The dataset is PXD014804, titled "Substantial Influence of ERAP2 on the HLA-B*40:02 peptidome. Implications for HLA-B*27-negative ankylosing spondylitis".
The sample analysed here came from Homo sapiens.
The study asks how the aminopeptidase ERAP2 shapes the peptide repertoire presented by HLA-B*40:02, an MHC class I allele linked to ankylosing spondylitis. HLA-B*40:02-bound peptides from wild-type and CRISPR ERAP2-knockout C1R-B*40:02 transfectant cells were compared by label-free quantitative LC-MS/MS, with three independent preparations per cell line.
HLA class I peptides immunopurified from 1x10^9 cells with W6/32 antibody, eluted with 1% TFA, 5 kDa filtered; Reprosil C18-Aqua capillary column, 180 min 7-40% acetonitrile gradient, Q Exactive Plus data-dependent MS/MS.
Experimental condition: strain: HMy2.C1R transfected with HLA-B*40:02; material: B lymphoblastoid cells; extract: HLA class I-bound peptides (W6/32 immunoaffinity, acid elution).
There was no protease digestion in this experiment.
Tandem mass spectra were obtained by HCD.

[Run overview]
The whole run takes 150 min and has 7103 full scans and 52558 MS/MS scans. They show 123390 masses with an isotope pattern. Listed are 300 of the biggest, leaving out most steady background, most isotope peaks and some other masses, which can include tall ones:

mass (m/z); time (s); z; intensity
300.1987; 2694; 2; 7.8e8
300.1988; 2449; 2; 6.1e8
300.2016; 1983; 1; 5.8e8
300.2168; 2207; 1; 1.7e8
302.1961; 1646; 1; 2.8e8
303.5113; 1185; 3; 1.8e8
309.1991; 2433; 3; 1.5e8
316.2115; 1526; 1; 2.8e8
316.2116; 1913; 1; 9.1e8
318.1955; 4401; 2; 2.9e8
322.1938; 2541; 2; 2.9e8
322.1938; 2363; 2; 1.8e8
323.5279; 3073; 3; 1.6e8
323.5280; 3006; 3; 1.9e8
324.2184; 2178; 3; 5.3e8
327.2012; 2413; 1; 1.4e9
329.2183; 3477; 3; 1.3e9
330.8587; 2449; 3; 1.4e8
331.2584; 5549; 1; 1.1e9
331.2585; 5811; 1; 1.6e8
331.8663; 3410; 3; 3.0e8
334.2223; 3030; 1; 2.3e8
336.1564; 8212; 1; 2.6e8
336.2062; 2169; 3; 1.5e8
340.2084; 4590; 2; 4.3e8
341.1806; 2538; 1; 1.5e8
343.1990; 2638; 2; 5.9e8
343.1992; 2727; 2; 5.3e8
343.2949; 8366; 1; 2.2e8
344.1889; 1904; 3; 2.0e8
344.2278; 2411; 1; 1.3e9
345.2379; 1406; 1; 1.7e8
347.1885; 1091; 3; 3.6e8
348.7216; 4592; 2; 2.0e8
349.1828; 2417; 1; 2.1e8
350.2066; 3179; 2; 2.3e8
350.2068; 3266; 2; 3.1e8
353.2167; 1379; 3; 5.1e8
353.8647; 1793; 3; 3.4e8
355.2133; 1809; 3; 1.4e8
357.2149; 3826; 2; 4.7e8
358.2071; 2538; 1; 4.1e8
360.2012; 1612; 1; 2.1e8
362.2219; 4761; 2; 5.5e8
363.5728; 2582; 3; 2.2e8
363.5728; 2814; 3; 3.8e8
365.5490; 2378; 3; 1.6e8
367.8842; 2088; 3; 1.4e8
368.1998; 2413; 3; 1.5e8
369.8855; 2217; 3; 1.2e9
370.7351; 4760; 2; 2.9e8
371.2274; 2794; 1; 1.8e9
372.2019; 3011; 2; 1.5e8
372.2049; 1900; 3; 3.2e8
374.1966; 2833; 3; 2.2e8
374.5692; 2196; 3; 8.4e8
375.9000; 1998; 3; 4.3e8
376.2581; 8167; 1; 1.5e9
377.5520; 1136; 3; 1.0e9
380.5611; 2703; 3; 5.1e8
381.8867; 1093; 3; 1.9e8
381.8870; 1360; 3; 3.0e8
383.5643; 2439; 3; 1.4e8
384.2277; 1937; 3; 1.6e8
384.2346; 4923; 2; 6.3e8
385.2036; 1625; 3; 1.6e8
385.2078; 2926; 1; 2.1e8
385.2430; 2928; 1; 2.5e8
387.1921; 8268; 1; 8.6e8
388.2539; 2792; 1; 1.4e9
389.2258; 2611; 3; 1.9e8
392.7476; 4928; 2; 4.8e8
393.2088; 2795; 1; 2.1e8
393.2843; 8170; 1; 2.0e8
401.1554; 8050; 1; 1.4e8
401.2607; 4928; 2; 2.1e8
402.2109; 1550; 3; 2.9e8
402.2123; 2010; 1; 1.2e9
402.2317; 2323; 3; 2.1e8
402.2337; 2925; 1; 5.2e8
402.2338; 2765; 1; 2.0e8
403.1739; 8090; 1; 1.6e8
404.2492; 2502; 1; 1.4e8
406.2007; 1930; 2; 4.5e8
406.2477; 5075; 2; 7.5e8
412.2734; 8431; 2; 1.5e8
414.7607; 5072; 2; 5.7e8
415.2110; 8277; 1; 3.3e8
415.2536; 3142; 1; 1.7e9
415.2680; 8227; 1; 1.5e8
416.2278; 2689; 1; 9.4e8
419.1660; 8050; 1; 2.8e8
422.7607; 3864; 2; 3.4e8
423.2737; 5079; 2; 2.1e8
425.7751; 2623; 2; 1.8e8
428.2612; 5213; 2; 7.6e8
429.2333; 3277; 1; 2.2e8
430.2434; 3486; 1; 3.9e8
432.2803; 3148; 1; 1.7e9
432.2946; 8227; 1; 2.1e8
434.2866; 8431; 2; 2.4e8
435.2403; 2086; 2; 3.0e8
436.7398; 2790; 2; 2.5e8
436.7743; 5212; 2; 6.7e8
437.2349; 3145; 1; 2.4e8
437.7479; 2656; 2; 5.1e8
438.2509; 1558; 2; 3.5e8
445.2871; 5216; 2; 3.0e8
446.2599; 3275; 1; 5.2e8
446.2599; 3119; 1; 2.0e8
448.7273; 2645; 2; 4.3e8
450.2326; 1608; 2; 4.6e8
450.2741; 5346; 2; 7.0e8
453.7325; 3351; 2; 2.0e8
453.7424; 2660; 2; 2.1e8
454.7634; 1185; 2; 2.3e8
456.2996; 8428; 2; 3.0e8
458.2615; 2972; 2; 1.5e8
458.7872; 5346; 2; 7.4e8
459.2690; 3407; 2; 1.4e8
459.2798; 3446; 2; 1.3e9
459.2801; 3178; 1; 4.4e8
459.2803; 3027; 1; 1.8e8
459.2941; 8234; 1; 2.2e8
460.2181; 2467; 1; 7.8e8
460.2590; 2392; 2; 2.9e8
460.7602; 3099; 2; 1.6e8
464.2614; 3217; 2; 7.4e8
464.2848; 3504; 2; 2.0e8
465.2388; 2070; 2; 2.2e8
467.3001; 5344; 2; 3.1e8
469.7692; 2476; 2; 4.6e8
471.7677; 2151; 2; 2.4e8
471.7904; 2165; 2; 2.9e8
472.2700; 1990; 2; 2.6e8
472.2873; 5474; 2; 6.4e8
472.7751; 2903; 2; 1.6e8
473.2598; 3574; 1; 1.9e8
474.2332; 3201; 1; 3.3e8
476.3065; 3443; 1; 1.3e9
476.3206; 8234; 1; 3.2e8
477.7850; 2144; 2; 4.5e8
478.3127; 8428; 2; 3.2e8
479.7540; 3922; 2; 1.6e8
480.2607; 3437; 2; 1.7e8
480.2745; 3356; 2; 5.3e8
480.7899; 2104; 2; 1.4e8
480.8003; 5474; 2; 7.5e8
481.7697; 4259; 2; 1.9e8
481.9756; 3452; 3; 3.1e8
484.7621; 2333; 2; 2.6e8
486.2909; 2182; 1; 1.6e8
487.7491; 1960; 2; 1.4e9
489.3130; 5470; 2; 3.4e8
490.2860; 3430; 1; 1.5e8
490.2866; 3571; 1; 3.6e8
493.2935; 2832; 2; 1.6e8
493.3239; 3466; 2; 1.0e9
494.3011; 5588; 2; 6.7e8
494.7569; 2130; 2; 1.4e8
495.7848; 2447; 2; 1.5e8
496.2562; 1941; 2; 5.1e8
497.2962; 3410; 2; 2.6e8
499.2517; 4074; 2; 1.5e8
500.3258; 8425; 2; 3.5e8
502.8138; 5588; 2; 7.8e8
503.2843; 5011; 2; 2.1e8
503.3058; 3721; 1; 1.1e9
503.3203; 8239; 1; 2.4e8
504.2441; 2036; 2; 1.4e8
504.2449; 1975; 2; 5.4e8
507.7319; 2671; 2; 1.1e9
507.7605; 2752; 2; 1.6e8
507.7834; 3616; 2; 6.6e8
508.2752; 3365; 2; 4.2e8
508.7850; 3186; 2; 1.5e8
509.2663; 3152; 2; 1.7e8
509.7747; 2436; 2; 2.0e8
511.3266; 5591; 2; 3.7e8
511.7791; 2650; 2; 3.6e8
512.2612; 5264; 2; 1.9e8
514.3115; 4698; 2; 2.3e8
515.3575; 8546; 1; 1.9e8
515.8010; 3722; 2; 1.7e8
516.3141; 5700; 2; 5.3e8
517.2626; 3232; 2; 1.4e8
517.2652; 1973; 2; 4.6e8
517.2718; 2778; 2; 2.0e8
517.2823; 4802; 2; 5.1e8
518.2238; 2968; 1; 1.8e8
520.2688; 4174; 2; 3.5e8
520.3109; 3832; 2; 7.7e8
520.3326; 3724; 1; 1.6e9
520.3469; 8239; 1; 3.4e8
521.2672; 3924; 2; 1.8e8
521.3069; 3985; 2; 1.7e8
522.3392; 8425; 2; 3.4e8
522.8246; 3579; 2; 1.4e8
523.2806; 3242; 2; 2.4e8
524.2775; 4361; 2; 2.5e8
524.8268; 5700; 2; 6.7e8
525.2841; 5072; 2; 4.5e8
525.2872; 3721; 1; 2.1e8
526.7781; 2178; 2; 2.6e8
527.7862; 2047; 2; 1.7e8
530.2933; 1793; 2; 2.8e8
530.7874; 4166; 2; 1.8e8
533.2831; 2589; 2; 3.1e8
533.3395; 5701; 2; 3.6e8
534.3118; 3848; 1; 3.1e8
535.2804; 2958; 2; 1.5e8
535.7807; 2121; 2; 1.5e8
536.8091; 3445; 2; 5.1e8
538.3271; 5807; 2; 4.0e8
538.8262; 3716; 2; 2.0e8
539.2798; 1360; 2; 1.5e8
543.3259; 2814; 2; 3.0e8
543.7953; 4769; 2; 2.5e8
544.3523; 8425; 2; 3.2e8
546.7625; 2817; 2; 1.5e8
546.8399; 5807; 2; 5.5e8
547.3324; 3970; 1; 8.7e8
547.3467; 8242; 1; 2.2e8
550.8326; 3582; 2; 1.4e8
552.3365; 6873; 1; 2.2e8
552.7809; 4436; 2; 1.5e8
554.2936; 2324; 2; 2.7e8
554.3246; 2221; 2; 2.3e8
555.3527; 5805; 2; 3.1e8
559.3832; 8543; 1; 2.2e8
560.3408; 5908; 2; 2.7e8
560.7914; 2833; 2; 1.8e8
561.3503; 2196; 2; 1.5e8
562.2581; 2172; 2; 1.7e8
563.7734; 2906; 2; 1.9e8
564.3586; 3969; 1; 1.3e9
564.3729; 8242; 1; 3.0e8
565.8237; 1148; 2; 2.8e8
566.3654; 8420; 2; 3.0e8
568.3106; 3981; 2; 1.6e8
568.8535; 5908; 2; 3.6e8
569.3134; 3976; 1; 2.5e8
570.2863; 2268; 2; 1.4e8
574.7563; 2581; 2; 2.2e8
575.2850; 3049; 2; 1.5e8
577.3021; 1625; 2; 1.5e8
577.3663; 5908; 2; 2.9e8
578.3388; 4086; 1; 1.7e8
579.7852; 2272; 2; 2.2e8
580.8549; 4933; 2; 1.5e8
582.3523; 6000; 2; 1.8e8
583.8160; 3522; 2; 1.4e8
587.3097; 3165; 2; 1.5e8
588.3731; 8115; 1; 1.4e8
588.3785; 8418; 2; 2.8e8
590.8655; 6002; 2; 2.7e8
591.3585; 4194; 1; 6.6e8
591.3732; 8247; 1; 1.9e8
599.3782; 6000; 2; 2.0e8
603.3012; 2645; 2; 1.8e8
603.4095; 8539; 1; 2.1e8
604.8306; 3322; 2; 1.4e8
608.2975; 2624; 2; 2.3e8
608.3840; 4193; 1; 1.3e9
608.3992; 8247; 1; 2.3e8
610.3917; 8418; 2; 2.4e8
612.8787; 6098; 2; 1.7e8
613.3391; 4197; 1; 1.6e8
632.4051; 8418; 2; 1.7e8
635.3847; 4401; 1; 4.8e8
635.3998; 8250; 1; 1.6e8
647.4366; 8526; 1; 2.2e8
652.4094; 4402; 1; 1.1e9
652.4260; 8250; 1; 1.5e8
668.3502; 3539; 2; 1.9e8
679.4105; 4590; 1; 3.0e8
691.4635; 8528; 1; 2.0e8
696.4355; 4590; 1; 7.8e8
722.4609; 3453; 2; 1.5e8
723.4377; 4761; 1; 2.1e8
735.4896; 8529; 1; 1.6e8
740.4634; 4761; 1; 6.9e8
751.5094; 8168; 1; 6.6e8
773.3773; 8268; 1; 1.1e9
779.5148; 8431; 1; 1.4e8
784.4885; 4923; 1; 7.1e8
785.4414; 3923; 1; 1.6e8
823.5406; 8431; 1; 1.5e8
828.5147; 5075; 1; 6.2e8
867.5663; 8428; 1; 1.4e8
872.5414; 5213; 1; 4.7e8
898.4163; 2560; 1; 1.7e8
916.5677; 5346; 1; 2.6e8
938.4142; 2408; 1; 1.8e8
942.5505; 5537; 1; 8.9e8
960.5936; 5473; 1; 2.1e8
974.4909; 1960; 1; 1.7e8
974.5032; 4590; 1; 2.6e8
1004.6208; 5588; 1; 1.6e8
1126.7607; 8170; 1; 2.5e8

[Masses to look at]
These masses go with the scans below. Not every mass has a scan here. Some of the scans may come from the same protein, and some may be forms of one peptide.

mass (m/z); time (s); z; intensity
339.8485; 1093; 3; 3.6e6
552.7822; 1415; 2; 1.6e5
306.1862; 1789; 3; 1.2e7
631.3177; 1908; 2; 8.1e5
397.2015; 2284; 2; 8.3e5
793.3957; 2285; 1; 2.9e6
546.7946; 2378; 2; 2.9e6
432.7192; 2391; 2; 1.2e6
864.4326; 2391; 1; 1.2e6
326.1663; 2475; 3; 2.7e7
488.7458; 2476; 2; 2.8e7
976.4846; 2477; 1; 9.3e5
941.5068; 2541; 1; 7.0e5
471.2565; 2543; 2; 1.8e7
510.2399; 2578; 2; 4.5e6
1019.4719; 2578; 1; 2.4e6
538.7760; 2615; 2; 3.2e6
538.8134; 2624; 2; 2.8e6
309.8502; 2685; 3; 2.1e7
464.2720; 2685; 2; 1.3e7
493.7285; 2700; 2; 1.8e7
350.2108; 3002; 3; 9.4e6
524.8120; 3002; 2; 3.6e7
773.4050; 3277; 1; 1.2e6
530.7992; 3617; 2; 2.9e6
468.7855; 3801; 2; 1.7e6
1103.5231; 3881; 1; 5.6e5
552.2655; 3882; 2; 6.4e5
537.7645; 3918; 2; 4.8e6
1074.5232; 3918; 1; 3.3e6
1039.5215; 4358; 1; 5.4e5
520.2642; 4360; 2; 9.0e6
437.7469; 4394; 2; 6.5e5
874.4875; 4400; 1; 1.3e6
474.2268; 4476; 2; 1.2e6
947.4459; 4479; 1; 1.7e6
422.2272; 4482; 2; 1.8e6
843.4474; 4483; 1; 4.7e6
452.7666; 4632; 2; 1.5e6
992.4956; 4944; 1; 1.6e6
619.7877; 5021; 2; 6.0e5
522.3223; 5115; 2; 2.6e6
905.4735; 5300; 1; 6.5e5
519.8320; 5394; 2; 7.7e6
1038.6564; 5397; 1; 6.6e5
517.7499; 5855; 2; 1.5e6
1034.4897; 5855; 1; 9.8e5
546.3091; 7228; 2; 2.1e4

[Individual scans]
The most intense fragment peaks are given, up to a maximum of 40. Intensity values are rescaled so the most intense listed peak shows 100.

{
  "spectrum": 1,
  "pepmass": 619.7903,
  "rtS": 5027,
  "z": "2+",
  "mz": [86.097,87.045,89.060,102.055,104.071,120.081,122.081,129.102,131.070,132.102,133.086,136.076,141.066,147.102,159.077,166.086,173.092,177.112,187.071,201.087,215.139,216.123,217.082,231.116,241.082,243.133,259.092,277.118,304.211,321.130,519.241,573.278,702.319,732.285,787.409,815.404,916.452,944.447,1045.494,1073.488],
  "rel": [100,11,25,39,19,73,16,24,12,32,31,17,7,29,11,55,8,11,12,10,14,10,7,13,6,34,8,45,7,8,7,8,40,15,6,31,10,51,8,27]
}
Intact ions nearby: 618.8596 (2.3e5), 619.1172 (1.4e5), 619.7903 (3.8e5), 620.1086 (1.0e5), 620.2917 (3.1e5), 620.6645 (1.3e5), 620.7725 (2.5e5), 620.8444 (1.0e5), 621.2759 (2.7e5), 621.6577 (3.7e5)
Ion assignments: y1 +F 166.086 | b4 573.278 | b5 +E 702.319 | b6 +L 815.404 | b7 +E 944.447 | b8 +E 1073.488 | y2-H2O 277.118 | y4-H2O 519.241 | a6 787.409 | a7 916.452 | a8 1045.494 | int EL-CO 215.139 | int EE-H2O 241.082 | int EL 243.133 | int EE 259.092 | L/I immonium 86.097 | E immonium 102.055 | F immonium 120.081
Possible peptides:
1) RETWELEEF, 99%

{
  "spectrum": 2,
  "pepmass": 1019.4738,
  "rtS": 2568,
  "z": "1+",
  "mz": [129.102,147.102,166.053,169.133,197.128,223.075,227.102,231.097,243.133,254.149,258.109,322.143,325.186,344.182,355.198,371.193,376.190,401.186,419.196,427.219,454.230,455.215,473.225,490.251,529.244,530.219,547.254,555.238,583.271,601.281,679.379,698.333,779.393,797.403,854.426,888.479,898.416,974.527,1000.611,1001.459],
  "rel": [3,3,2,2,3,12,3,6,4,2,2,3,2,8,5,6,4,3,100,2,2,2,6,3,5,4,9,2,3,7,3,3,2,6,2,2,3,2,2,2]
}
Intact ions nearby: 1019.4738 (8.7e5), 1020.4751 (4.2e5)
Ion assignments: y1 +M(+15.99) 166.053 | y2 +G 223.075 | y3 +V 322.143 | y4 +P 419.196 | y5 +Q 547.254 | b2 +TE 231.097 | b3 +L 344.182 | b4 +E 473.225 | b5 +Q 601.281 | b6 +P 698.333 | b7 +V 797.403 | b8 +G 854.426 | y4-CH4SO 355.198 | y4-H2O 401.186 | b4-H2O 455.215 | b5-H2O 583.271 | b7-H2O 779.393 | parent-H2O 1001.459 | int PV-CO 169.133 | int PV 197.128 | int EL 243.133 | int PVG 254.149 | int EQ 258.109 | int QPV 325.186 | int LEQ 371.193 | int EQPV 454.230
Possible peptides:
1) TELEQPVGM(+15.99), 99%

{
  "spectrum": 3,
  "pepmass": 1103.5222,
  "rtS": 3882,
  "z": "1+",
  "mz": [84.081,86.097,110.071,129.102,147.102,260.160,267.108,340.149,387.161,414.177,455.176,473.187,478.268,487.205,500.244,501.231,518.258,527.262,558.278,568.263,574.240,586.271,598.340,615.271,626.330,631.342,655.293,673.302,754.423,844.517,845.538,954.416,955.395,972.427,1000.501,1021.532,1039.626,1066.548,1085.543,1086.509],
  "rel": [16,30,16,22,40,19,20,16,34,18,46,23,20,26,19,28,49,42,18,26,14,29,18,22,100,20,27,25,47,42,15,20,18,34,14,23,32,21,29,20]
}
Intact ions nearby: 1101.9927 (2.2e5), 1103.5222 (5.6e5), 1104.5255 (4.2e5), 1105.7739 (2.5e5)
Ion assignments: y2 +QL 260.160 | y5 +SGN 518.258 | y6 +L 631.342 | b4 473.187 | b5 +L 586.271 | b6 +S 673.302 | b9 +GNQ 972.427 | y5-H2O 500.244 | y5-NH3 501.231 | b5-H2O 568.263 | b6-H2O 655.293 | b9-H2O 954.416 | b9-NH3 955.395 | a5 558.278 | int SGNQ 387.161 | L/I immonium 86.097
Possible peptides:
1) EEVDLSGNQL, 99%

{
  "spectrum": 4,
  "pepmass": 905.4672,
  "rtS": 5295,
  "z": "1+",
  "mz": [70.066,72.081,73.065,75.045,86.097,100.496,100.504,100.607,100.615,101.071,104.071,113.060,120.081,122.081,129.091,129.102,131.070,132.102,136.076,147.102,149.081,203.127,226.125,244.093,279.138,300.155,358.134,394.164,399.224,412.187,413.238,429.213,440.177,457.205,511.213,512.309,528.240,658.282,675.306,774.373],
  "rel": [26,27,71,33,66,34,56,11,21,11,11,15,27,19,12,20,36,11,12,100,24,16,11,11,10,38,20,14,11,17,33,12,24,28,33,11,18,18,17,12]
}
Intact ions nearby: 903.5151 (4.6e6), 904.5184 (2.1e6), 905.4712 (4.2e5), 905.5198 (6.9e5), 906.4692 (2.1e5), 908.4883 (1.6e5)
Ion assignments: y1 +L 132.102 | y2 +M(+15.99) 279.138 | y3 +D 394.164 | b3 +ADL 300.155 | b4 +L 413.238 | b5 +V 512.309 | b7 +DM(+15.99) 774.373 | V immonium 72.081 | L/I immonium 86.097
Possible peptides:
1) ADLLVDM(+15.99)L, 99%

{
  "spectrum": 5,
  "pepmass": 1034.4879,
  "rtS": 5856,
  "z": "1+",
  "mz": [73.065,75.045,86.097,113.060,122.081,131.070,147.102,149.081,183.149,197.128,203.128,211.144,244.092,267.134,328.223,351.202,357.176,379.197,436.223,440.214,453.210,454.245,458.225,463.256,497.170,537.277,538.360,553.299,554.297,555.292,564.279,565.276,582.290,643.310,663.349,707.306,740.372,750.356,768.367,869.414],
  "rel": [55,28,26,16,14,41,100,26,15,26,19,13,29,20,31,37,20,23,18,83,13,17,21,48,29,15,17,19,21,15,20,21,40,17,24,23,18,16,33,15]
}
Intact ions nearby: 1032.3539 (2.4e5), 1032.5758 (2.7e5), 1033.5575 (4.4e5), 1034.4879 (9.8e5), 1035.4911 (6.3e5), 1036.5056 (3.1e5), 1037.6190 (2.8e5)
Ion assignments: y2 +TF 267.134 | y3 +W 453.210 | y5 +PI 663.349 | b6 582.290 | b7 +W 768.367 | b8 +T 869.414 | b6-H2O 564.279 | b7-H2O 750.356 | a6 554.297 | a7 740.372 | L/I immonium 86.097
Possible peptides:
1) GEQGPIWTF, 90%

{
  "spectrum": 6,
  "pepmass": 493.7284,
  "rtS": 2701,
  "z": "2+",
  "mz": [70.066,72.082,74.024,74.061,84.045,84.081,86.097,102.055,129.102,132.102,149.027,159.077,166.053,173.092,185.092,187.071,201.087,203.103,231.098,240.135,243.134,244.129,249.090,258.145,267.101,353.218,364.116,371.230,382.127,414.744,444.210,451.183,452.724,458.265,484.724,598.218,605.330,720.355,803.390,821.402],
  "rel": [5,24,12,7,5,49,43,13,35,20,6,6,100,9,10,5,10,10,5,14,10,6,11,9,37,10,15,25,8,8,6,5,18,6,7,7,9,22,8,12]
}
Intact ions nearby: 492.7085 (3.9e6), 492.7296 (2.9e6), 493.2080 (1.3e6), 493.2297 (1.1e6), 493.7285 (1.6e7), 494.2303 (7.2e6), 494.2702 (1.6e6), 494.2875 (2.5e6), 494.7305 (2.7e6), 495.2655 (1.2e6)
Ion assignments: y1 +M(+15.99) 166.053 | y2 +T 267.101 | y3 +D 382.127 | b2 +KE 258.145 | b3 +I 371.230 | b4 +S 458.265 | b5 +F 605.330 | b6 +D 720.355 | b7 +T 821.402 | y2-CH4SO 203.103 | y2-H2O 249.090 | y3-H2O 364.116 | y5-H2O 598.218 | b2-H2O 240.135 | b3-H2O 353.218 | b7-H2O 803.390 | parent-H2O(2+) 484.724 | int EI 243.134 | int SFDT 451.183 | T immonium 74.061 | E-H2O immonium 84.045 | K-NH3 immonium 84.081 | L/I immonium 86.097 | E immonium 102.055
Possible peptides:
1) KEISFDTM(+15.99), 99%

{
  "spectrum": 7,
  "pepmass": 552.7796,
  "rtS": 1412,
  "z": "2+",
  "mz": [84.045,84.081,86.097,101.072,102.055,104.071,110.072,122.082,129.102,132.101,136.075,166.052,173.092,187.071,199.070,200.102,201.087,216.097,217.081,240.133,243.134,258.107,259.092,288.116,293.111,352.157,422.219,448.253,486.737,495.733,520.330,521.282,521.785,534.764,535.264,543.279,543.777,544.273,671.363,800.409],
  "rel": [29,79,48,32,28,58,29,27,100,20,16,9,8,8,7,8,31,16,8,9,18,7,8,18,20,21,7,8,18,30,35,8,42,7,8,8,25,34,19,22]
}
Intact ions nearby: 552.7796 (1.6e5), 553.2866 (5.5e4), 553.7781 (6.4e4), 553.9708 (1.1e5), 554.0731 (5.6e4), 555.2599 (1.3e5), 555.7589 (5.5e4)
Ion assignments: b7 671.363 | b8 +E 800.409 | y2-H2O 200.102 | y2-NH3 201.087 | y3-NH3 288.116 | b2-H2O 240.133 | parent-H2O(2+) 543.777 | parent-NH3(2+) 544.273 | E-H2O immonium 84.045 | K-NH3 immonium 84.081 | L/I immonium 86.097 | Q immonium 101.072 | E immonium 102.055
Possible peptides:
1) KELAAGTESQA, 60%
2) something else, 40%

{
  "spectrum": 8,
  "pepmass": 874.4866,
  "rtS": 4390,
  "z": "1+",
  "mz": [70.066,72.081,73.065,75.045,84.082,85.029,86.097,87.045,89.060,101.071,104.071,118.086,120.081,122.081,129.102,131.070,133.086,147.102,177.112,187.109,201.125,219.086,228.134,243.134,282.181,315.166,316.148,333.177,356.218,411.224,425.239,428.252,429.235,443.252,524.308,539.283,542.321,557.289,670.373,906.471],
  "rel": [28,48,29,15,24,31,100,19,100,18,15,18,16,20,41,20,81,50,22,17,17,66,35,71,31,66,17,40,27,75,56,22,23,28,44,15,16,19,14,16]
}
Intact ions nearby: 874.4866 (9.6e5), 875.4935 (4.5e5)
Ion assignments: y1 +V 118.086 | y3 +QS 333.177 | b2 +LE 243.134 | b3 +I 356.218 | b4 +S 443.252 | b5 +V 542.321 | b6 +Q 670.373 | y2-H2O 187.109 | y3-H2O 315.166 | b4-H2O 425.239 | b5-H2O 524.308 | int ISVQ 428.252 | int EISV 429.235 | V immonium 72.081 | L/I immonium 86.097 | Q immonium 101.071
Possible peptides:
1) LEISVQSV, 99%

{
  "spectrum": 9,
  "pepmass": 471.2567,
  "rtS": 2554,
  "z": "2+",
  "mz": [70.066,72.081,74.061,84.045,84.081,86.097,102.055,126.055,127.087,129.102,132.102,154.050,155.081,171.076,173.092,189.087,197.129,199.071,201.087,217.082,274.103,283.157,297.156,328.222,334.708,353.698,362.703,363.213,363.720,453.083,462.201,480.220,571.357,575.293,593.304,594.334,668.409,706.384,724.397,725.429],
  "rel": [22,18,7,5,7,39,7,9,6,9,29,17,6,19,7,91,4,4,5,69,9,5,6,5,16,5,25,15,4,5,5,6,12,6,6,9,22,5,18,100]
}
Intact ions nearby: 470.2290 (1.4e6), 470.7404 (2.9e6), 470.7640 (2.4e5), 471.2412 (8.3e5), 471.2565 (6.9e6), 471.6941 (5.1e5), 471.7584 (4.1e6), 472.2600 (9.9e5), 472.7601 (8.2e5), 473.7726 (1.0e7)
Ion assignments: y1 +L 132.102 | y3 +PV 328.222 | y5 +SR 571.357 | y6 +P 668.409 | y6(2+) 334.708 | y7 +G 725.429 | b2 +SE 217.082 | b3 +G 274.103 | b2-H2O 199.071 | a2 189.087 | int GP-CO 127.087 | int GP 155.081 | int PV 197.129 | P immonium 70.066 | V immonium 72.081 | E-H2O immonium 84.045 | L/I immonium 86.097 | E immonium 102.055
Possible peptides:
1) SEGPSRPVL, 99%

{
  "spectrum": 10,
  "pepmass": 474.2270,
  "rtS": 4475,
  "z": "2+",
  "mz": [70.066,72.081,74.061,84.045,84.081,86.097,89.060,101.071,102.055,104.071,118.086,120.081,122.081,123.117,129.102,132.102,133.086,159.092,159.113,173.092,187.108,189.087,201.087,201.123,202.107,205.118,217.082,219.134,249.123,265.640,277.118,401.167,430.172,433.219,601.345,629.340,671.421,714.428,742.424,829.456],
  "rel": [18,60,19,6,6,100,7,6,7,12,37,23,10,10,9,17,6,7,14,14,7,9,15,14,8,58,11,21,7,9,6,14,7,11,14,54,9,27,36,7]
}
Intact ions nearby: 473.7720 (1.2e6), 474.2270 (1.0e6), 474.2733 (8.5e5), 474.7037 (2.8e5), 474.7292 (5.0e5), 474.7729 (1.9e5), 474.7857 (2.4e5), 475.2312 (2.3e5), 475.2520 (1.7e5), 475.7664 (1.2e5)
Ion assignments: y1 +V 118.086 | y2 +T 219.134 | b2 +AE 201.087 | y2-H2O 201.123 | a2 173.092 | int WDQ 430.172 | V immonium 72.081 | T immonium 74.061 | E-H2O immonium 84.045 | Q immonium 101.071 | E immonium 102.055 | W immonium 159.092
Possible peptides:
1) AEWDQVTV, 90%

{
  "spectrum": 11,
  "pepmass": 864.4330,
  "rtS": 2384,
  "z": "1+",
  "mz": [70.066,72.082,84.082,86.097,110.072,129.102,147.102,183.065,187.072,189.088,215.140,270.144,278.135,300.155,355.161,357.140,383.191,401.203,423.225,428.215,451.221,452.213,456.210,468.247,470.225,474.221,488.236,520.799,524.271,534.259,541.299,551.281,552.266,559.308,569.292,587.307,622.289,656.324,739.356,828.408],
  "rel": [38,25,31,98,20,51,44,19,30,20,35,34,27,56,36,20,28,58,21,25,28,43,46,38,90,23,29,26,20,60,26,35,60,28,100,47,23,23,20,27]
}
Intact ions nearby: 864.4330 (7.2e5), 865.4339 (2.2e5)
Ion assignments: y3 +STA 278.135 | b2 +GE 187.072 | b3 +I 300.155 | b4 +T 401.203 | b5 +S 488.236 | b6 +V 587.307 | b4-H2O 383.191 | b5-H2O 470.225 | b6-H2O 569.292 | b7-H2O 656.324 | a6 559.308 | int TS 189.088 | int IT 215.140 | V immonium 72.082 | L/I immonium 86.097
Possible peptides:
1) GEITSVSTA, 99%

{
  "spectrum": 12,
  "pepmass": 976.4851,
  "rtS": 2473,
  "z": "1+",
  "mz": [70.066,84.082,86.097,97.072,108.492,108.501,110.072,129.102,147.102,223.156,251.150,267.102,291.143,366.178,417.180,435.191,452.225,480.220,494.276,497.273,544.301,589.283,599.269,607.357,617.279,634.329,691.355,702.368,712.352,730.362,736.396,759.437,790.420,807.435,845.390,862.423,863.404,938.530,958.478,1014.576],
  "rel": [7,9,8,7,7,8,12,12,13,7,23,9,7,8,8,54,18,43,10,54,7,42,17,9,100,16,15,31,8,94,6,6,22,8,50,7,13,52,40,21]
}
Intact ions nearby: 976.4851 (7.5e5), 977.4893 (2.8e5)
Ion assignments: y4 497.273 | y5 +H 634.329 | y6 +G 691.355 | y7 +V 790.420 | b5 480.220 | b6 +H 617.279 | b7 +I 730.362 | b8 +D 845.390 | b6-H2O 599.269 | b7-H2O 712.352 | a5 452.225 | a6 589.283 | a7 702.368 | parent-H2O 958.478 | int HI-CO 223.156 | int HI 251.150 | int HID 366.178 | L/I immonium 86.097 | H immonium 110.072
Possible peptides:
1) GEVGHHIDL, 99%

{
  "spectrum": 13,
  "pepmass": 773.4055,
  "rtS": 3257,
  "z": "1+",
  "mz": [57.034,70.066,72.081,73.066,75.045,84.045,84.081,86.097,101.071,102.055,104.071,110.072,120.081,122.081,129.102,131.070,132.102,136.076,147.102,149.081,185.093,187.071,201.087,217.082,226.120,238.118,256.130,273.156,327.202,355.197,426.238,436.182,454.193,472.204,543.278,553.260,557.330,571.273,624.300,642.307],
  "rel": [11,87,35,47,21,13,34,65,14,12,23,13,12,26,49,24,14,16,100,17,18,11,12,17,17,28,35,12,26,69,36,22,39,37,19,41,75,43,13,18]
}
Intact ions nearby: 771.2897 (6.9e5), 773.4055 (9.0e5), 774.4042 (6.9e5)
Ion assignments: y1 +L 132.102 | y6 557.330 | b2 +SE 217.082 | b5 +PSA 472.204 | b6 +V 571.273 | b7 +A 642.307 | b5-H2O 454.193 | b6-H2O 553.260 | b7-H2O 624.300 | a6 543.278 | int PSA-H2O 238.118 | int PSA 256.130 | int PSAV 355.197 | int PSAVA 426.238 | P immonium 70.066 | V immonium 72.081 | E-H2O immonium 84.045 | L/I immonium 86.097 | E immonium 102.055
Possible peptides:
1) SEPSAVAL, 99%

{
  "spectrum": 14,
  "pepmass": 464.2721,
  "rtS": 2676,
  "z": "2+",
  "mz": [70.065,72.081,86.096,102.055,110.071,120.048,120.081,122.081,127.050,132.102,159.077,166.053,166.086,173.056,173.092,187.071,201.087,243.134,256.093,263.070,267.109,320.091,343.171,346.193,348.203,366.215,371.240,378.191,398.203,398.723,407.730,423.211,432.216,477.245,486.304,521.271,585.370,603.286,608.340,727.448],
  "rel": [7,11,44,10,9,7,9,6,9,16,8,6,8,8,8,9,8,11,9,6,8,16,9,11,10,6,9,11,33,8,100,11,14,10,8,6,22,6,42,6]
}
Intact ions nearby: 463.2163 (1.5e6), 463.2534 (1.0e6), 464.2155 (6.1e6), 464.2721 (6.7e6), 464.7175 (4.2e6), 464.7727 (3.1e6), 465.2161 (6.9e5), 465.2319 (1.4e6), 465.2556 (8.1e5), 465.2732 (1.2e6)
Ion assignments: y1 +L 132.102 | y5 585.370 | y6(2+) +R 371.240 | b2 +GE 187.071 | b3 +R 343.171 | b7(2+) 398.723 | a2 159.077 | P immonium 70.065 | L/I immonium 86.096 | E immonium 102.055
Possible peptides:
1) GERPSLRL, 80%
2) something else, 20%

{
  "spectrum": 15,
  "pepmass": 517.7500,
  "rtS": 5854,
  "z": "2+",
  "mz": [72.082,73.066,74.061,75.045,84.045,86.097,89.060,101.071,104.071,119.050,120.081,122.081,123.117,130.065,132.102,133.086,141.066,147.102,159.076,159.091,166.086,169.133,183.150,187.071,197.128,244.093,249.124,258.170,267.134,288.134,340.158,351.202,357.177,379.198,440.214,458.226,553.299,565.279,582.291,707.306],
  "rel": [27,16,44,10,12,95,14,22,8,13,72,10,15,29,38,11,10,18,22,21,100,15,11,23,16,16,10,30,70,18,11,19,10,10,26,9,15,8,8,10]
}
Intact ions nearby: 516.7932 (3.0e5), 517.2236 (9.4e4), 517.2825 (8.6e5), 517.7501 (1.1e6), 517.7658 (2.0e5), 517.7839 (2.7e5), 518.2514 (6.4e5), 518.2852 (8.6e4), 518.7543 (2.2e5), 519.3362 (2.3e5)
Ion assignments: y1 +F 166.086 | y2 +T 267.134 | b2 +GE 187.071 | b6 582.291 | y2-H2O 249.124 | a2 159.076 | int WT 288.134 | T immonium 74.061 | E-H2O immonium 84.045 | L/I immonium 86.097 | Q immonium 101.071 | F immonium 120.081 | W immonium 159.091
Possible peptides:
1) GEQGPIWTF, 99%

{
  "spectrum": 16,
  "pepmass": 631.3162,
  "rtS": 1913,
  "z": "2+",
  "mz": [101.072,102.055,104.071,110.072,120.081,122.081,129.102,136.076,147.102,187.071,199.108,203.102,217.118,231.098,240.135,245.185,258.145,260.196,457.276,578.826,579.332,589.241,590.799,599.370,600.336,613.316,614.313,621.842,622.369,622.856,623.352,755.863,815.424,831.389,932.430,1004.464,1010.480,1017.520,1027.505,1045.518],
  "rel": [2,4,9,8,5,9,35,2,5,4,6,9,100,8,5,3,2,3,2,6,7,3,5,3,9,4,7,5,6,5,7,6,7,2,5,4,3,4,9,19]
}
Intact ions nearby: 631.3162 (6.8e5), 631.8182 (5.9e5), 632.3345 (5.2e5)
Ion assignments: y2 +PT 217.118 | b2 +TE 231.098 | b5 +TQE 589.241 | b7 +KN 831.389 | b8 +T 932.430 | b9 +L 1045.518 | y1-H2O 102.055 | y2-H2O 199.108 | b9-H2O 1027.505 | a2 203.102 | a9 1017.520 | int EK-H2O 240.135 | int EK 258.145 | int KNTL 457.276 | Q immonium 101.072
Possible peptides:
1) TETQEKNTLPT, 90%

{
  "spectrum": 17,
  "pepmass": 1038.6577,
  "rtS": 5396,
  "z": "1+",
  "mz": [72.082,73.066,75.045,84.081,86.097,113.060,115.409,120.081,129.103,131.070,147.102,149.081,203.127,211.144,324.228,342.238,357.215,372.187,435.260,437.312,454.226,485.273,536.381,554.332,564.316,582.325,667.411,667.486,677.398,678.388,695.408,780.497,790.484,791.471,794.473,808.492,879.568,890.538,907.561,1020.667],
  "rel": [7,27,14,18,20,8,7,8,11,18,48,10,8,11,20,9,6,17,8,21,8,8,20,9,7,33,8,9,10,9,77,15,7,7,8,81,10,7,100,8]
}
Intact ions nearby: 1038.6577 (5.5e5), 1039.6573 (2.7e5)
Ion assignments: b3 +KDQ 372.187 | b5 +PI 582.325 | b6 +I 695.408 | b7 +L 808.492 | b8 +V 907.561 | b5-H2O 564.316 | b6-H2O 677.398 | b6-NH3 678.388 | b7-H2O 790.484 | b7-NH3 791.471 | b8-NH3 890.538 | a5 554.332 | a6 667.411 | a7 780.497 | a8 879.568 | int PI 211.144 | int PII 324.228 | int PIIL 437.312 | int DQPI 454.226 | int PIILV 536.381 | V immonium 72.082 | K-NH3 immonium 84.081 | L/I immonium 86.097
Possible peptides:
1) KDQPIILVL, 99%

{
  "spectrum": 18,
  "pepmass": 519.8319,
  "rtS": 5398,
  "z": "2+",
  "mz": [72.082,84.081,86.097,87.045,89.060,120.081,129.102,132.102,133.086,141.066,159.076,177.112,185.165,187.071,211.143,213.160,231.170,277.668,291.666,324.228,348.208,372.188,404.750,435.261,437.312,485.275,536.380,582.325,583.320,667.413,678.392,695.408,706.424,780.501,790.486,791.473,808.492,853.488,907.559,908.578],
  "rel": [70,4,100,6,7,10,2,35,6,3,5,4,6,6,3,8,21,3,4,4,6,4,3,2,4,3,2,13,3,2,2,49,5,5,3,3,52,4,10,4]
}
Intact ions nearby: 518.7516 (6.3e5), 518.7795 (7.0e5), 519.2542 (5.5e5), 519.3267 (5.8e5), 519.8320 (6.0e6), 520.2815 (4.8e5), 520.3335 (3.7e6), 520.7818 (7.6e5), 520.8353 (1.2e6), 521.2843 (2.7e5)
The same neutral mass as scan 17, in a different charge state and at about the same time. Shared peaks include scan 17's b3, b5, b6, b7 and b8.
Ion assignments: y1 +L 132.102 | y2 +V 231.170 | b3 +KDQ 372.188 | b5 +PI 582.325 | b5(2+) 291.666 | b6 +I 695.408 | b6(2+) 348.208 | b7 +L 808.492 | b7(2+) 404.750 | b8 +V 907.559 | y2-H2O 213.160 | b7-H2O 790.486 | b7-NH3 791.473 | a6 667.413 | a7 780.501 | int PI 211.143 | int PII 324.228 | int PIIL 437.312 | int PIILV 536.380 | V immonium 72.082 | K-NH3 immonium 84.081 | L/I immonium 86.097
Possible peptides:
1) KDQPIILVL, 99%

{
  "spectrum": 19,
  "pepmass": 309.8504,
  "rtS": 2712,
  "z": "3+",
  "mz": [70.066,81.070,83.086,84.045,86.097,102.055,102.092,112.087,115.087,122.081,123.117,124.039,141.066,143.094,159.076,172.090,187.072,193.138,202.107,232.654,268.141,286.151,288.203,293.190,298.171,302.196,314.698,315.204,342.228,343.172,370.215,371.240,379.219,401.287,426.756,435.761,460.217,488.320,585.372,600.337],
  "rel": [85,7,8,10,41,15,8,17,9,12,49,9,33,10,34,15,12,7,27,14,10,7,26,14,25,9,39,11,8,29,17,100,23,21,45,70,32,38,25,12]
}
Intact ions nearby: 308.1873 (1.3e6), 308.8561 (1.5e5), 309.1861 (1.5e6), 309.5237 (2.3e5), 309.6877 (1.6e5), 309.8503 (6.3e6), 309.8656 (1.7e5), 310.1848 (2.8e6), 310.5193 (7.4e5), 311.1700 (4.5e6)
Ion assignments: y2 +RL 288.203 | y3 +L 401.287 | y4 +S 488.320 | y5 +P 585.372 | y5(2+) 293.190 | y6(2+) +R 371.240 | y7(2+) +E 435.761 | b2 +GE 187.072 | b3 +R 343.172 | b3(2+) 172.090 | y7-H2O(2+) 426.756 | a2 159.076 | int ER-H2O 268.141 | int ER 286.151 | P immonium 70.066 | E-H2O immonium 84.045 | L/I immonium 86.097 | E immonium 102.055 | R-NH3 immonium 112.087
Possible peptides:
1) GERPSLRL, 99%

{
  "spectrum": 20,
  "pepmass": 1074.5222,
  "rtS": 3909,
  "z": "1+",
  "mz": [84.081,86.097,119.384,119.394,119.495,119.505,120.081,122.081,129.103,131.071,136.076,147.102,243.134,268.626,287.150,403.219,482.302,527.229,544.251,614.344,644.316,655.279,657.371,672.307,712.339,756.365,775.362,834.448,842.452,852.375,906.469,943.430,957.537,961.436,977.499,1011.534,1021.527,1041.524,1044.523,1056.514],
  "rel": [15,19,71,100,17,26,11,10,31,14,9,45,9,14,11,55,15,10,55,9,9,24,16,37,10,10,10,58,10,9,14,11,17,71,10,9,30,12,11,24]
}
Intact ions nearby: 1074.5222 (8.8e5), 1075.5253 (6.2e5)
Ion assignments: y4 403.219 | y7 +FRQ 834.448 | b4 544.251 | b5 +Q 672.307 | b8 +PSS 943.430 | b4-NH3 527.229 | b5-NH3 655.279 | a5 644.316 | parent-H2O 1056.514 | L/I immonium 86.097 | F immonium 120.081
Possible peptides:
1) (-17.03)-QEFRQPSSL, 99%

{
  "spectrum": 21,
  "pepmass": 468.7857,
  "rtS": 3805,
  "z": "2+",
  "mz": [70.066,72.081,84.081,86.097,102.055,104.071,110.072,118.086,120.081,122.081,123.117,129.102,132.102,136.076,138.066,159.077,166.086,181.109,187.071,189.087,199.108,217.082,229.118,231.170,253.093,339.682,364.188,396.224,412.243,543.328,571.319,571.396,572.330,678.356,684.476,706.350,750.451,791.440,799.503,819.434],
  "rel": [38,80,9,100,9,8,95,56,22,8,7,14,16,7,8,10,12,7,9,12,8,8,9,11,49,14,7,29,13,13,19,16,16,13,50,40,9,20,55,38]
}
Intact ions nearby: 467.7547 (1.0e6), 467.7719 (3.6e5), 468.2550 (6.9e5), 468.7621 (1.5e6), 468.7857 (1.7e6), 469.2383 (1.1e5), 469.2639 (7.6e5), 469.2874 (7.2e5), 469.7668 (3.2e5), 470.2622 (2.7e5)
Ion assignments: y1 +L 132.102 | y5 571.396 | y6 +L 684.476 | y7 +D 799.503 | b2 +HD 253.093 | int DL 229.118 | V immonium 72.081 | L/I immonium 86.097 | H immonium 110.072
Possible peptides:
1) HDLAVRLL, 98%

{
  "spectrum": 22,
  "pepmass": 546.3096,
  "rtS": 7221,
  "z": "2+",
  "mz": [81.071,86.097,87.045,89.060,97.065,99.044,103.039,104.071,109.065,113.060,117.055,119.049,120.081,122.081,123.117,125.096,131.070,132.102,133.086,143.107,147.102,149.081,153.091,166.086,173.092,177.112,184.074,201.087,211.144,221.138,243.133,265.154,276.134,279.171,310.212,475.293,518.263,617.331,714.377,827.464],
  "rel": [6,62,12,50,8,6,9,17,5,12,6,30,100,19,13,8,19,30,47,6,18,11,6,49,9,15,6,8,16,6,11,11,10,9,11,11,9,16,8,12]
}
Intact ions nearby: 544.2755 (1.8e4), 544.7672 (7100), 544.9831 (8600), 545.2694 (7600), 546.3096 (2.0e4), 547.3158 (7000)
Ion assignments: y1 +F 166.086 | y2 +V 265.154 | y4 +PL 475.293 | b2 +LE 243.133 | b4 +FQ 518.263 | b5 +V 617.331 | b6 +P 714.377 | b7 +L 827.464 | int PL 211.144 | int FQ 276.134 | int VPL 310.212 | L/I immonium 86.097 | F immonium 120.081
Possible peptides:
1) LEFQVPLVF, 99%

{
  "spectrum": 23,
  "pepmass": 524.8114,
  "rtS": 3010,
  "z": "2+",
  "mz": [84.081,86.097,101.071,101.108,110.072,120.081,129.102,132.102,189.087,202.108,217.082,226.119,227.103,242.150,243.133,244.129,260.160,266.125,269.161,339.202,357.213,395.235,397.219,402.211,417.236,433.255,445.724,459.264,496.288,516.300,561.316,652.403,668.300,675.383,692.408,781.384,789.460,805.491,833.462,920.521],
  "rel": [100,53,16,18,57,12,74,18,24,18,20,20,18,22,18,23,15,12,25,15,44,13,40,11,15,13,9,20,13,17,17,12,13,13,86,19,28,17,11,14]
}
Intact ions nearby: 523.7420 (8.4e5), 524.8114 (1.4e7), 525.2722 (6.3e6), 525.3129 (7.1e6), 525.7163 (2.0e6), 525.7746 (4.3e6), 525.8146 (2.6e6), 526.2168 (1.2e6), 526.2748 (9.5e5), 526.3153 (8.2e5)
Ion assignments: y1 +L 132.102 | y2 +Q 260.160 | y3 +H 397.219 | y4 +V 496.288 | y6 +PV 692.408 | y7 +I 805.491 | y8 +D 920.521 | b2 +KD 244.129 | b3 +I 357.213 | b6 +PVV 652.403 | b7 +H 789.460 | b7(2+) 395.235 | b8(2+) +Q 459.264 | y2-H2O 242.150 | y2-NH3 243.133 | y6-NH3 675.383 | b2-H2O 226.119 | b2-NH3 227.103 | b3-H2O 339.202 | a1 101.108 | parent-NH3(2+) 516.300 | int HQ 266.125 | int PVVH 433.255 | int PVVHQ 561.316 | K-NH3 immonium 84.081 | L/I immonium 86.097 | Q immonium 101.071 | H immonium 110.072
Possible peptides:
1) KDIPVVHQL, 99%

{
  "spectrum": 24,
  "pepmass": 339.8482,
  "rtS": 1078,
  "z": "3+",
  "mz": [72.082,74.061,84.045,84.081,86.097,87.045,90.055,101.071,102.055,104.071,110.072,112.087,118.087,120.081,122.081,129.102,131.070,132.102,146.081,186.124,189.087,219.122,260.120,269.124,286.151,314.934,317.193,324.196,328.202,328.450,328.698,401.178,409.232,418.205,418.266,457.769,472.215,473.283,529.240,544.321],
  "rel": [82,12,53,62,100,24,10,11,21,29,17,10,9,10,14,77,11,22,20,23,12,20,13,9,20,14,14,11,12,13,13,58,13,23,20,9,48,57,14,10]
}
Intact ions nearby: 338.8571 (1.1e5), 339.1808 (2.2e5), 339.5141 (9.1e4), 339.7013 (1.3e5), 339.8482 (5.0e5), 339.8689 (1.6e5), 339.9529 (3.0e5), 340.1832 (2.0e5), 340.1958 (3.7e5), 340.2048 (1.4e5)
Ion assignments: y1 +L 132.102 | y4 +GKT 418.266 | b2 +RE 286.151 | b3 +D 401.178 | b4 +Q 529.240 | b2-NH3 269.124 | T immonium 74.061 | E-H2O immonium 84.045 | K-NH3 immonium 84.081 | L/I immonium 86.097 | Q immonium 101.071 | E immonium 102.055 | R-NH3 immonium 112.087
Possible peptides:
1) REDQAGKTL, 99%

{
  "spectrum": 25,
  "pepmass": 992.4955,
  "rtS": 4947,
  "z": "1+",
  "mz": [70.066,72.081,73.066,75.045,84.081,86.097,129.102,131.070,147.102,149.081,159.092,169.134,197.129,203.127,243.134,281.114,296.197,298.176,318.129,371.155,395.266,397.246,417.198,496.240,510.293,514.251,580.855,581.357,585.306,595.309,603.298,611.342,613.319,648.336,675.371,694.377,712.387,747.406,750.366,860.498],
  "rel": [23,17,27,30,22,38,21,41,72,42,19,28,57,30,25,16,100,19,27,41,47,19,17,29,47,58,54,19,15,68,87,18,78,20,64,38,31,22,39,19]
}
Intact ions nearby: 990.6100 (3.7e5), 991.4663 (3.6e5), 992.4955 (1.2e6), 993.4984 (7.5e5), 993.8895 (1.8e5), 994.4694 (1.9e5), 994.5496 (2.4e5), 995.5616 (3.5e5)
Ion assignments: y2 +DF 281.114 | y6 675.371 | b3 +SET 318.129 | b5 +PV 514.251 | b6 +V 613.319 | b7 +V 712.387 | b5-H2O 496.240 | b6-H2O 595.309 | b7-H2O 694.377 | int PVV 296.197 | int TPV 298.176 | int PVVV 395.266 | int TPVV 397.246 | int PVVVD 510.293 | P immonium 70.066 | V immonium 72.081
Possible peptides:
1) SETPVVVDF, 99%

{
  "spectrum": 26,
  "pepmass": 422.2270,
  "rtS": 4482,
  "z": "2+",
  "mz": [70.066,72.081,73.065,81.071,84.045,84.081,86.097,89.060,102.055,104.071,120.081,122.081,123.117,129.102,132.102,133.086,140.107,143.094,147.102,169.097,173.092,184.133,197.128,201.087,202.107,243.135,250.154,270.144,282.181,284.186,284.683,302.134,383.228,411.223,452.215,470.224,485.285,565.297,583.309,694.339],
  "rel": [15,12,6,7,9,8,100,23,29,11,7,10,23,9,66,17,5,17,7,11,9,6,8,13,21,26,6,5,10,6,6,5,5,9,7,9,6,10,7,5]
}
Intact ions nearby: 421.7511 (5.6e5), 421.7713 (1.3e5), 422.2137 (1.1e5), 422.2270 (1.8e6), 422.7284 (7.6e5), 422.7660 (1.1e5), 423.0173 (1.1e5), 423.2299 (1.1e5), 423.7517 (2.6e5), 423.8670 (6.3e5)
Ion assignments: y1 +L 132.102 | b2 +AE 201.087 | b3 +T 302.134 | b5 +PA 470.224 | b6 +L 583.309 | y2-H2O 243.135 | b5-H2O 452.215 | b6-H2O 565.297 | b7-H2O 694.339 | a2 173.092 | int PA 169.097 | int TPA 270.144 | int PAL 282.181 | int TPAL 383.228 | int PALE 411.223 | P immonium 70.066 | E-H2O immonium 84.045 | L/I immonium 86.097 | E immonium 102.055
Possible peptides:
1) AETPALEL, 95%

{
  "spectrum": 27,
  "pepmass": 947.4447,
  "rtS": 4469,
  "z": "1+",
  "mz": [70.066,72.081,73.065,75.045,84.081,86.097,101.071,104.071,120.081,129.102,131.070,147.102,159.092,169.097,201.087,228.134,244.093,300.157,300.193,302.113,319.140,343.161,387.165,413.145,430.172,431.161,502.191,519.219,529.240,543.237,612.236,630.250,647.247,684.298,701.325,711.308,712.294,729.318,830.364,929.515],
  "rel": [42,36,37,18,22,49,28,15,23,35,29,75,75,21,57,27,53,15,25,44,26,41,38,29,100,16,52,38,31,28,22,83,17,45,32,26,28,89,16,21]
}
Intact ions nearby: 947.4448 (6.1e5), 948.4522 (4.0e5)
Ion assignments: b2 +AE 201.087 | b3 +W 387.165 | b4 +D 502.191 | b5 +Q 630.250 | b6 +V 729.318 | b7 +T 830.364 | y3-H2O 300.193 | b5-H2O 612.236 | b6-H2O 711.308 | b6-NH3 712.294 | a6 701.325 | int DQV 343.161 | int WDQ 430.172 | int WDQV 529.240 | V immonium 72.081 | Q immonium 101.071 | W immonium 159.092
Possible peptides:
1) AEWDQVTV, 99%

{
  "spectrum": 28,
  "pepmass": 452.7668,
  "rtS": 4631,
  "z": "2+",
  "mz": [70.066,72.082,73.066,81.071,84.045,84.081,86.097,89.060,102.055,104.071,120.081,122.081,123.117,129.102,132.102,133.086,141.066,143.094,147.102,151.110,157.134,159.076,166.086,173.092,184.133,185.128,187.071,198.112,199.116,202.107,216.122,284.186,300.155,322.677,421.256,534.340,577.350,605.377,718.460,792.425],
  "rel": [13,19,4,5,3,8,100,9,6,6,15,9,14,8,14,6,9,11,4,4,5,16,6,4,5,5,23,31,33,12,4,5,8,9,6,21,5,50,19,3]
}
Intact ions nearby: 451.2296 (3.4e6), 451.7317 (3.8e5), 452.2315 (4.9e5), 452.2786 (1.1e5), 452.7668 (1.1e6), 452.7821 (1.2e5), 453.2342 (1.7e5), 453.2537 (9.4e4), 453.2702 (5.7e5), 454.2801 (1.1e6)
Ion assignments: y1 +F 166.086 | y3 +RV 421.256 | y4 +I 534.340 | y5 +A 605.377 | y6 +I 718.460 | b2 +GE 187.071 | b3 +I 300.155 | a2 159.076 | int IA-CO 157.134 | int IA 185.128 | V immonium 72.082 | E-H2O immonium 84.045 | L/I immonium 86.097 | E immonium 102.055 | F immonium 120.081
Possible peptides:
1) GEIAIRVF, 99%

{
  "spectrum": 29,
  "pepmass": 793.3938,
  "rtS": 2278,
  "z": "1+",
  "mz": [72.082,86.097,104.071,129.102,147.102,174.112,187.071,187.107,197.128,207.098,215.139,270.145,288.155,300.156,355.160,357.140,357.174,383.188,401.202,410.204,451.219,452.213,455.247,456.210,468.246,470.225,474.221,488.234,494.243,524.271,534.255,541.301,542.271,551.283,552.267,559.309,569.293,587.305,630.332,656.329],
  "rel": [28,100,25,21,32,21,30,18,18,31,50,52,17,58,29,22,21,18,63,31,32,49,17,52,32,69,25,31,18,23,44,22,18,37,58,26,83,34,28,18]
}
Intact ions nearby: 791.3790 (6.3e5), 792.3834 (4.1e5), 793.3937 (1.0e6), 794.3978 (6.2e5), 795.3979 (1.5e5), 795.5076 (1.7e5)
Against scan 11, the neutral mass is about 71.04 Da lighter. Recurring here: that scan's b2, b3, b4, b5 and b6. Moved by the same mass: that scan's y3 to 207.098 (y2 here).
Ion assignments: y2 +ST 207.098 | y5 +TSV 494.243 | b2 +GE 187.071 | b3 +I 300.156 | b4 +T 401.202 | b5 +S 488.234 | b6 +V 587.305 | y3-H2O 288.155 | b4-H2O 383.188 | b5-H2O 470.225 | b6-H2O 569.293 | b7-H2O 656.329 | a6 559.309 | int SV 187.107 | int IT-H2O 197.128 | int IT 215.139 | V immonium 72.082 | L/I immonium 86.097
Possible peptides:
1) GEITSVST, 99%

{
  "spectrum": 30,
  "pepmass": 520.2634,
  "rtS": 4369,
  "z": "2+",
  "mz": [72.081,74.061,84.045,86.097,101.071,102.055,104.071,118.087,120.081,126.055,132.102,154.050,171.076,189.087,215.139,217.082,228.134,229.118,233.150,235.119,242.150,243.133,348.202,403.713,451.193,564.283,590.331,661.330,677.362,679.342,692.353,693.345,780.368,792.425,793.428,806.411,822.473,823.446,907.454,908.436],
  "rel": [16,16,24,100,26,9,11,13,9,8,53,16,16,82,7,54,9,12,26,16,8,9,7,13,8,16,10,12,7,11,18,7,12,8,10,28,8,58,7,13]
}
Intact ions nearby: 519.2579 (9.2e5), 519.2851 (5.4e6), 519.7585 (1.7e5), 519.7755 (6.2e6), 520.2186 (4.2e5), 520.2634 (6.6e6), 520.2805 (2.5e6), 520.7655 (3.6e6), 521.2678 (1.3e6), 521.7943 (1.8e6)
Ion assignments: y1 +L 132.102 | y6 823.446 | b2 +SE 217.082 | b6 780.368 | y2-H2O 242.150 | y2-NH3 243.133 | y6-NH3(2+) 403.713 | a2 189.087 | int PRYFQ 692.353 | E-H2O immonium 84.045 | L/I immonium 86.097 | Q immonium 101.071 | E immonium 102.055 | F immonium 120.081
Possible peptides:
1) SEPRYFQL, 90%

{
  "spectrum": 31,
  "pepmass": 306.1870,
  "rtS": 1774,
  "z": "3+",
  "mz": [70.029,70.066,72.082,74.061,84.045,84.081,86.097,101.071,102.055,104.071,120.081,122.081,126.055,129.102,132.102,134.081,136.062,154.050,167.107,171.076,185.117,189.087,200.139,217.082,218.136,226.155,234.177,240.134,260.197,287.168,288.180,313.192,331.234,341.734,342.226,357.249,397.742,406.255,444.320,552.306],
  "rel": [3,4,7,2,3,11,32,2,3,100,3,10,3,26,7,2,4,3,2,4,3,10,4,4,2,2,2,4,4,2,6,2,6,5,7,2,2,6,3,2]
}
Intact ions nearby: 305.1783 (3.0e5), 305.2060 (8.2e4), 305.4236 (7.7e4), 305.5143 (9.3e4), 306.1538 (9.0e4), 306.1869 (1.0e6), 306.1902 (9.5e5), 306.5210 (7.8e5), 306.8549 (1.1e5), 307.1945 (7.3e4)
Ion assignments: y1 +L 132.102 | y2 +K 260.197 | y3 +A 331.234 | y4 +I 444.320 | b2 +SE 217.082 | y6-NH3(2+) 342.226 | y7-H2O(2+) 406.255 | a2 189.087 | E-H2O immonium 84.045 | K-NH3 immonium 84.081 | L/I immonium 86.097 | Q immonium 101.071 | E immonium 102.055
Possible peptides:
1) SEQKIAKL, 99%

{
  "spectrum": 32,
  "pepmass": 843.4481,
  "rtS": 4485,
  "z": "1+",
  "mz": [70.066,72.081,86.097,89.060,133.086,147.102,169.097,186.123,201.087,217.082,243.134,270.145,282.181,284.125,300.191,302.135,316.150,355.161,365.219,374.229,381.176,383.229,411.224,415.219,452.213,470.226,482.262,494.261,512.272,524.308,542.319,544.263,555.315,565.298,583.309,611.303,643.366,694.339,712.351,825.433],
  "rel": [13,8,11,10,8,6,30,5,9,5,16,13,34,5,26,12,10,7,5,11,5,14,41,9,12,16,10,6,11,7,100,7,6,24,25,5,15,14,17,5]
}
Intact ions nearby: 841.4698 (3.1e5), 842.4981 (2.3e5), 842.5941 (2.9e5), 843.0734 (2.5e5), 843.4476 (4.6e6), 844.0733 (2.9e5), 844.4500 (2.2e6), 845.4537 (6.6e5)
Same neutral mass as scan 26, in a different charge state and at about the same time. Recurring here: that scan's b2, b3, b5 and b6.
Ion assignments: y3 +LEL 374.229 | y5 +PA 542.319 | y6 +T 643.366 | b2 +AE 201.087 | b3 +T 302.135 | b5 +PA 470.226 | b6 +L 583.309 | b7 +E 712.351 | y2-H2O 243.134 | y5-H2O 524.308 | b4-H2O 381.176 | b5-H2O 452.213 | b6-H2O 565.298 | b7-H2O 694.339 | a6 555.315 | parent-H2O 825.433 | int PA 169.097 | int TPA 270.145 | int PAL 282.181 | int TPAL 383.229 | int PALE 411.224 | P immonium 70.066 | L/I immonium 86.097
Possible peptides:
1) AETPALEL, 99%

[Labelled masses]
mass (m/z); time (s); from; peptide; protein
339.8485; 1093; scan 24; REDQAGKTL; NLRC5
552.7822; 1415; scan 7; KELAAGTESQA (uncertain); NSL1, if the peptide is right
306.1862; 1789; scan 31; SEQKIAKL; LRBA
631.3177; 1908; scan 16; TETQEKNTLPT; TMSB10
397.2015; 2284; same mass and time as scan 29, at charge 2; GEITSVST; NELFCD
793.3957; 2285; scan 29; GEITSVST; NELFCD
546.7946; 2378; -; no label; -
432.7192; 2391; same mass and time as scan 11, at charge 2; GEITSVSTA; NELFCD
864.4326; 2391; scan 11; GEITSVSTA; NELFCD
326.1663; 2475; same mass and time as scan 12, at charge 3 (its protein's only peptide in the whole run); GEVGHHIDL; CAND1 (rests on one peptide)
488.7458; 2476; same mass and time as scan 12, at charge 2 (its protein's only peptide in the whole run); GEVGHHIDL; CAND1 (rests on one peptide)
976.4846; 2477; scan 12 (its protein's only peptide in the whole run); GEVGHHIDL; CAND1 (rests on one peptide)
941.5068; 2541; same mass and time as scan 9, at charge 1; SEGPSRPVL; KIAA1586
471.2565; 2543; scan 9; SEGPSRPVL; KIAA1586
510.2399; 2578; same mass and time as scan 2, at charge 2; TELEQPVGM(+15.99); SON
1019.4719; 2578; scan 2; TELEQPVGM(+15.99); SON
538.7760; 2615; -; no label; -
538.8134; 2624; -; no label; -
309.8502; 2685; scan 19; GERPSLRL; EIF3M
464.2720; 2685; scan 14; GERPSLRL (uncertain); EIF3M, if the peptide is right
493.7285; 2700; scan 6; KEISFDTM(+15.99); EIF3M
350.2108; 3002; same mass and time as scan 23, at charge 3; KDIPVVHQL; NMT1
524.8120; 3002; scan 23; KDIPVVHQL; NMT1
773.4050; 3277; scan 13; SEPSAVAL; SON
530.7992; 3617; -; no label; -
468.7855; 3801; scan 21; HDLAVRLL; EDEM1
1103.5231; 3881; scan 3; EEVDLSGNQL; NLRC5
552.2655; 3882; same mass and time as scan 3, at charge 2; EEVDLSGNQL; NLRC5
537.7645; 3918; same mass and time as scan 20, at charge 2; (-17.03)-QEFRQPSSL; UBN1
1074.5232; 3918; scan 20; (-17.03)-QEFRQPSSL; UBN1
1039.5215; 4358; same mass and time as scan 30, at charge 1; SEPRYFQL; NELFCD
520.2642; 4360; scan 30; SEPRYFQL; NELFCD
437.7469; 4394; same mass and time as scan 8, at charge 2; LEISVQSV; SON
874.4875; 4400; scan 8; LEISVQSV; SON
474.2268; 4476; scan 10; AEWDQVTV; LAS1L
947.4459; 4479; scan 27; AEWDQVTV; LAS1L
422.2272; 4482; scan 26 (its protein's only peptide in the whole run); AETPALEL; NELFB (rests on one peptide)
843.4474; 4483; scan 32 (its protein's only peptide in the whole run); AETPALEL; NELFB (rests on one peptide)
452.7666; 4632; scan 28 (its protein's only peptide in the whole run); GEIAIRVF; PC (rests on one peptide)
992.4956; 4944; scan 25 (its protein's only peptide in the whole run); SETPVVVDF; TXN2 (rests on one peptide)
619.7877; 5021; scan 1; RETWELEEF; LAS1L
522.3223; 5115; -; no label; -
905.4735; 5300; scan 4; ADLLVDM(+15.99)L; LRBA (or a close relative)
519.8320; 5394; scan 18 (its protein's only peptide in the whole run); KDQPIILVL; MDH1 (rests on one peptide)
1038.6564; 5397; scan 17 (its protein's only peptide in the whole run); KDQPIILVL; MDH1 (rests on one peptide)
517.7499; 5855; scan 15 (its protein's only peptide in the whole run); GEQGPIWTF; STK25 (rests on one peptide)
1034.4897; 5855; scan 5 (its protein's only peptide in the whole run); GEQGPIWTF; STK25 (rests on one peptide)
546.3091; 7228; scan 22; LEFQVPLVF; WWC3

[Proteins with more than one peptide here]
- Scans 1, 10 and 27: 2 peptides of Ribosomal biogenesis protein LAS1L (LAS1L, Q9Y4W2). These scans cover residues 49-56 and 194-202 of its 734 residues.
- Scans 2, 8 and 13: 3 peptides of Protein SON (SON, P18583). These scans cover residues 160-167, 511-519 and 651-658 of its 2426 residues.
- Scans 3 and 24: 2 peptides of Protein NLRC5 (NLRC5, Q86WI3). These scans cover residues 873-882 and 1320-1328 of its 1866 residues.
- Scans 4 and 31: 2 peptides of Lipopolysaccharide-responsive and beige-like anchor protein (LRBA, P50851). These scans cover residues 149-156 and 1237-1244 of its 2863 residues. 1 of the peptides could also come from a close relative.
- Scans 6 and 19: 2 peptides of Eukaryotic translation initiation factor 3 subunit M (EIF3M, Q7L2H7). These scans cover residues 96-103 and 290-297 of its 374 residues. Scan 14 may belong here too.
- Scans 11, 29 and 30: 3 peptides of Negative elongation factor C/D (NELFCD, Q8IXH7). These scans cover residues 186-194 and 436-443 of its 590 residues.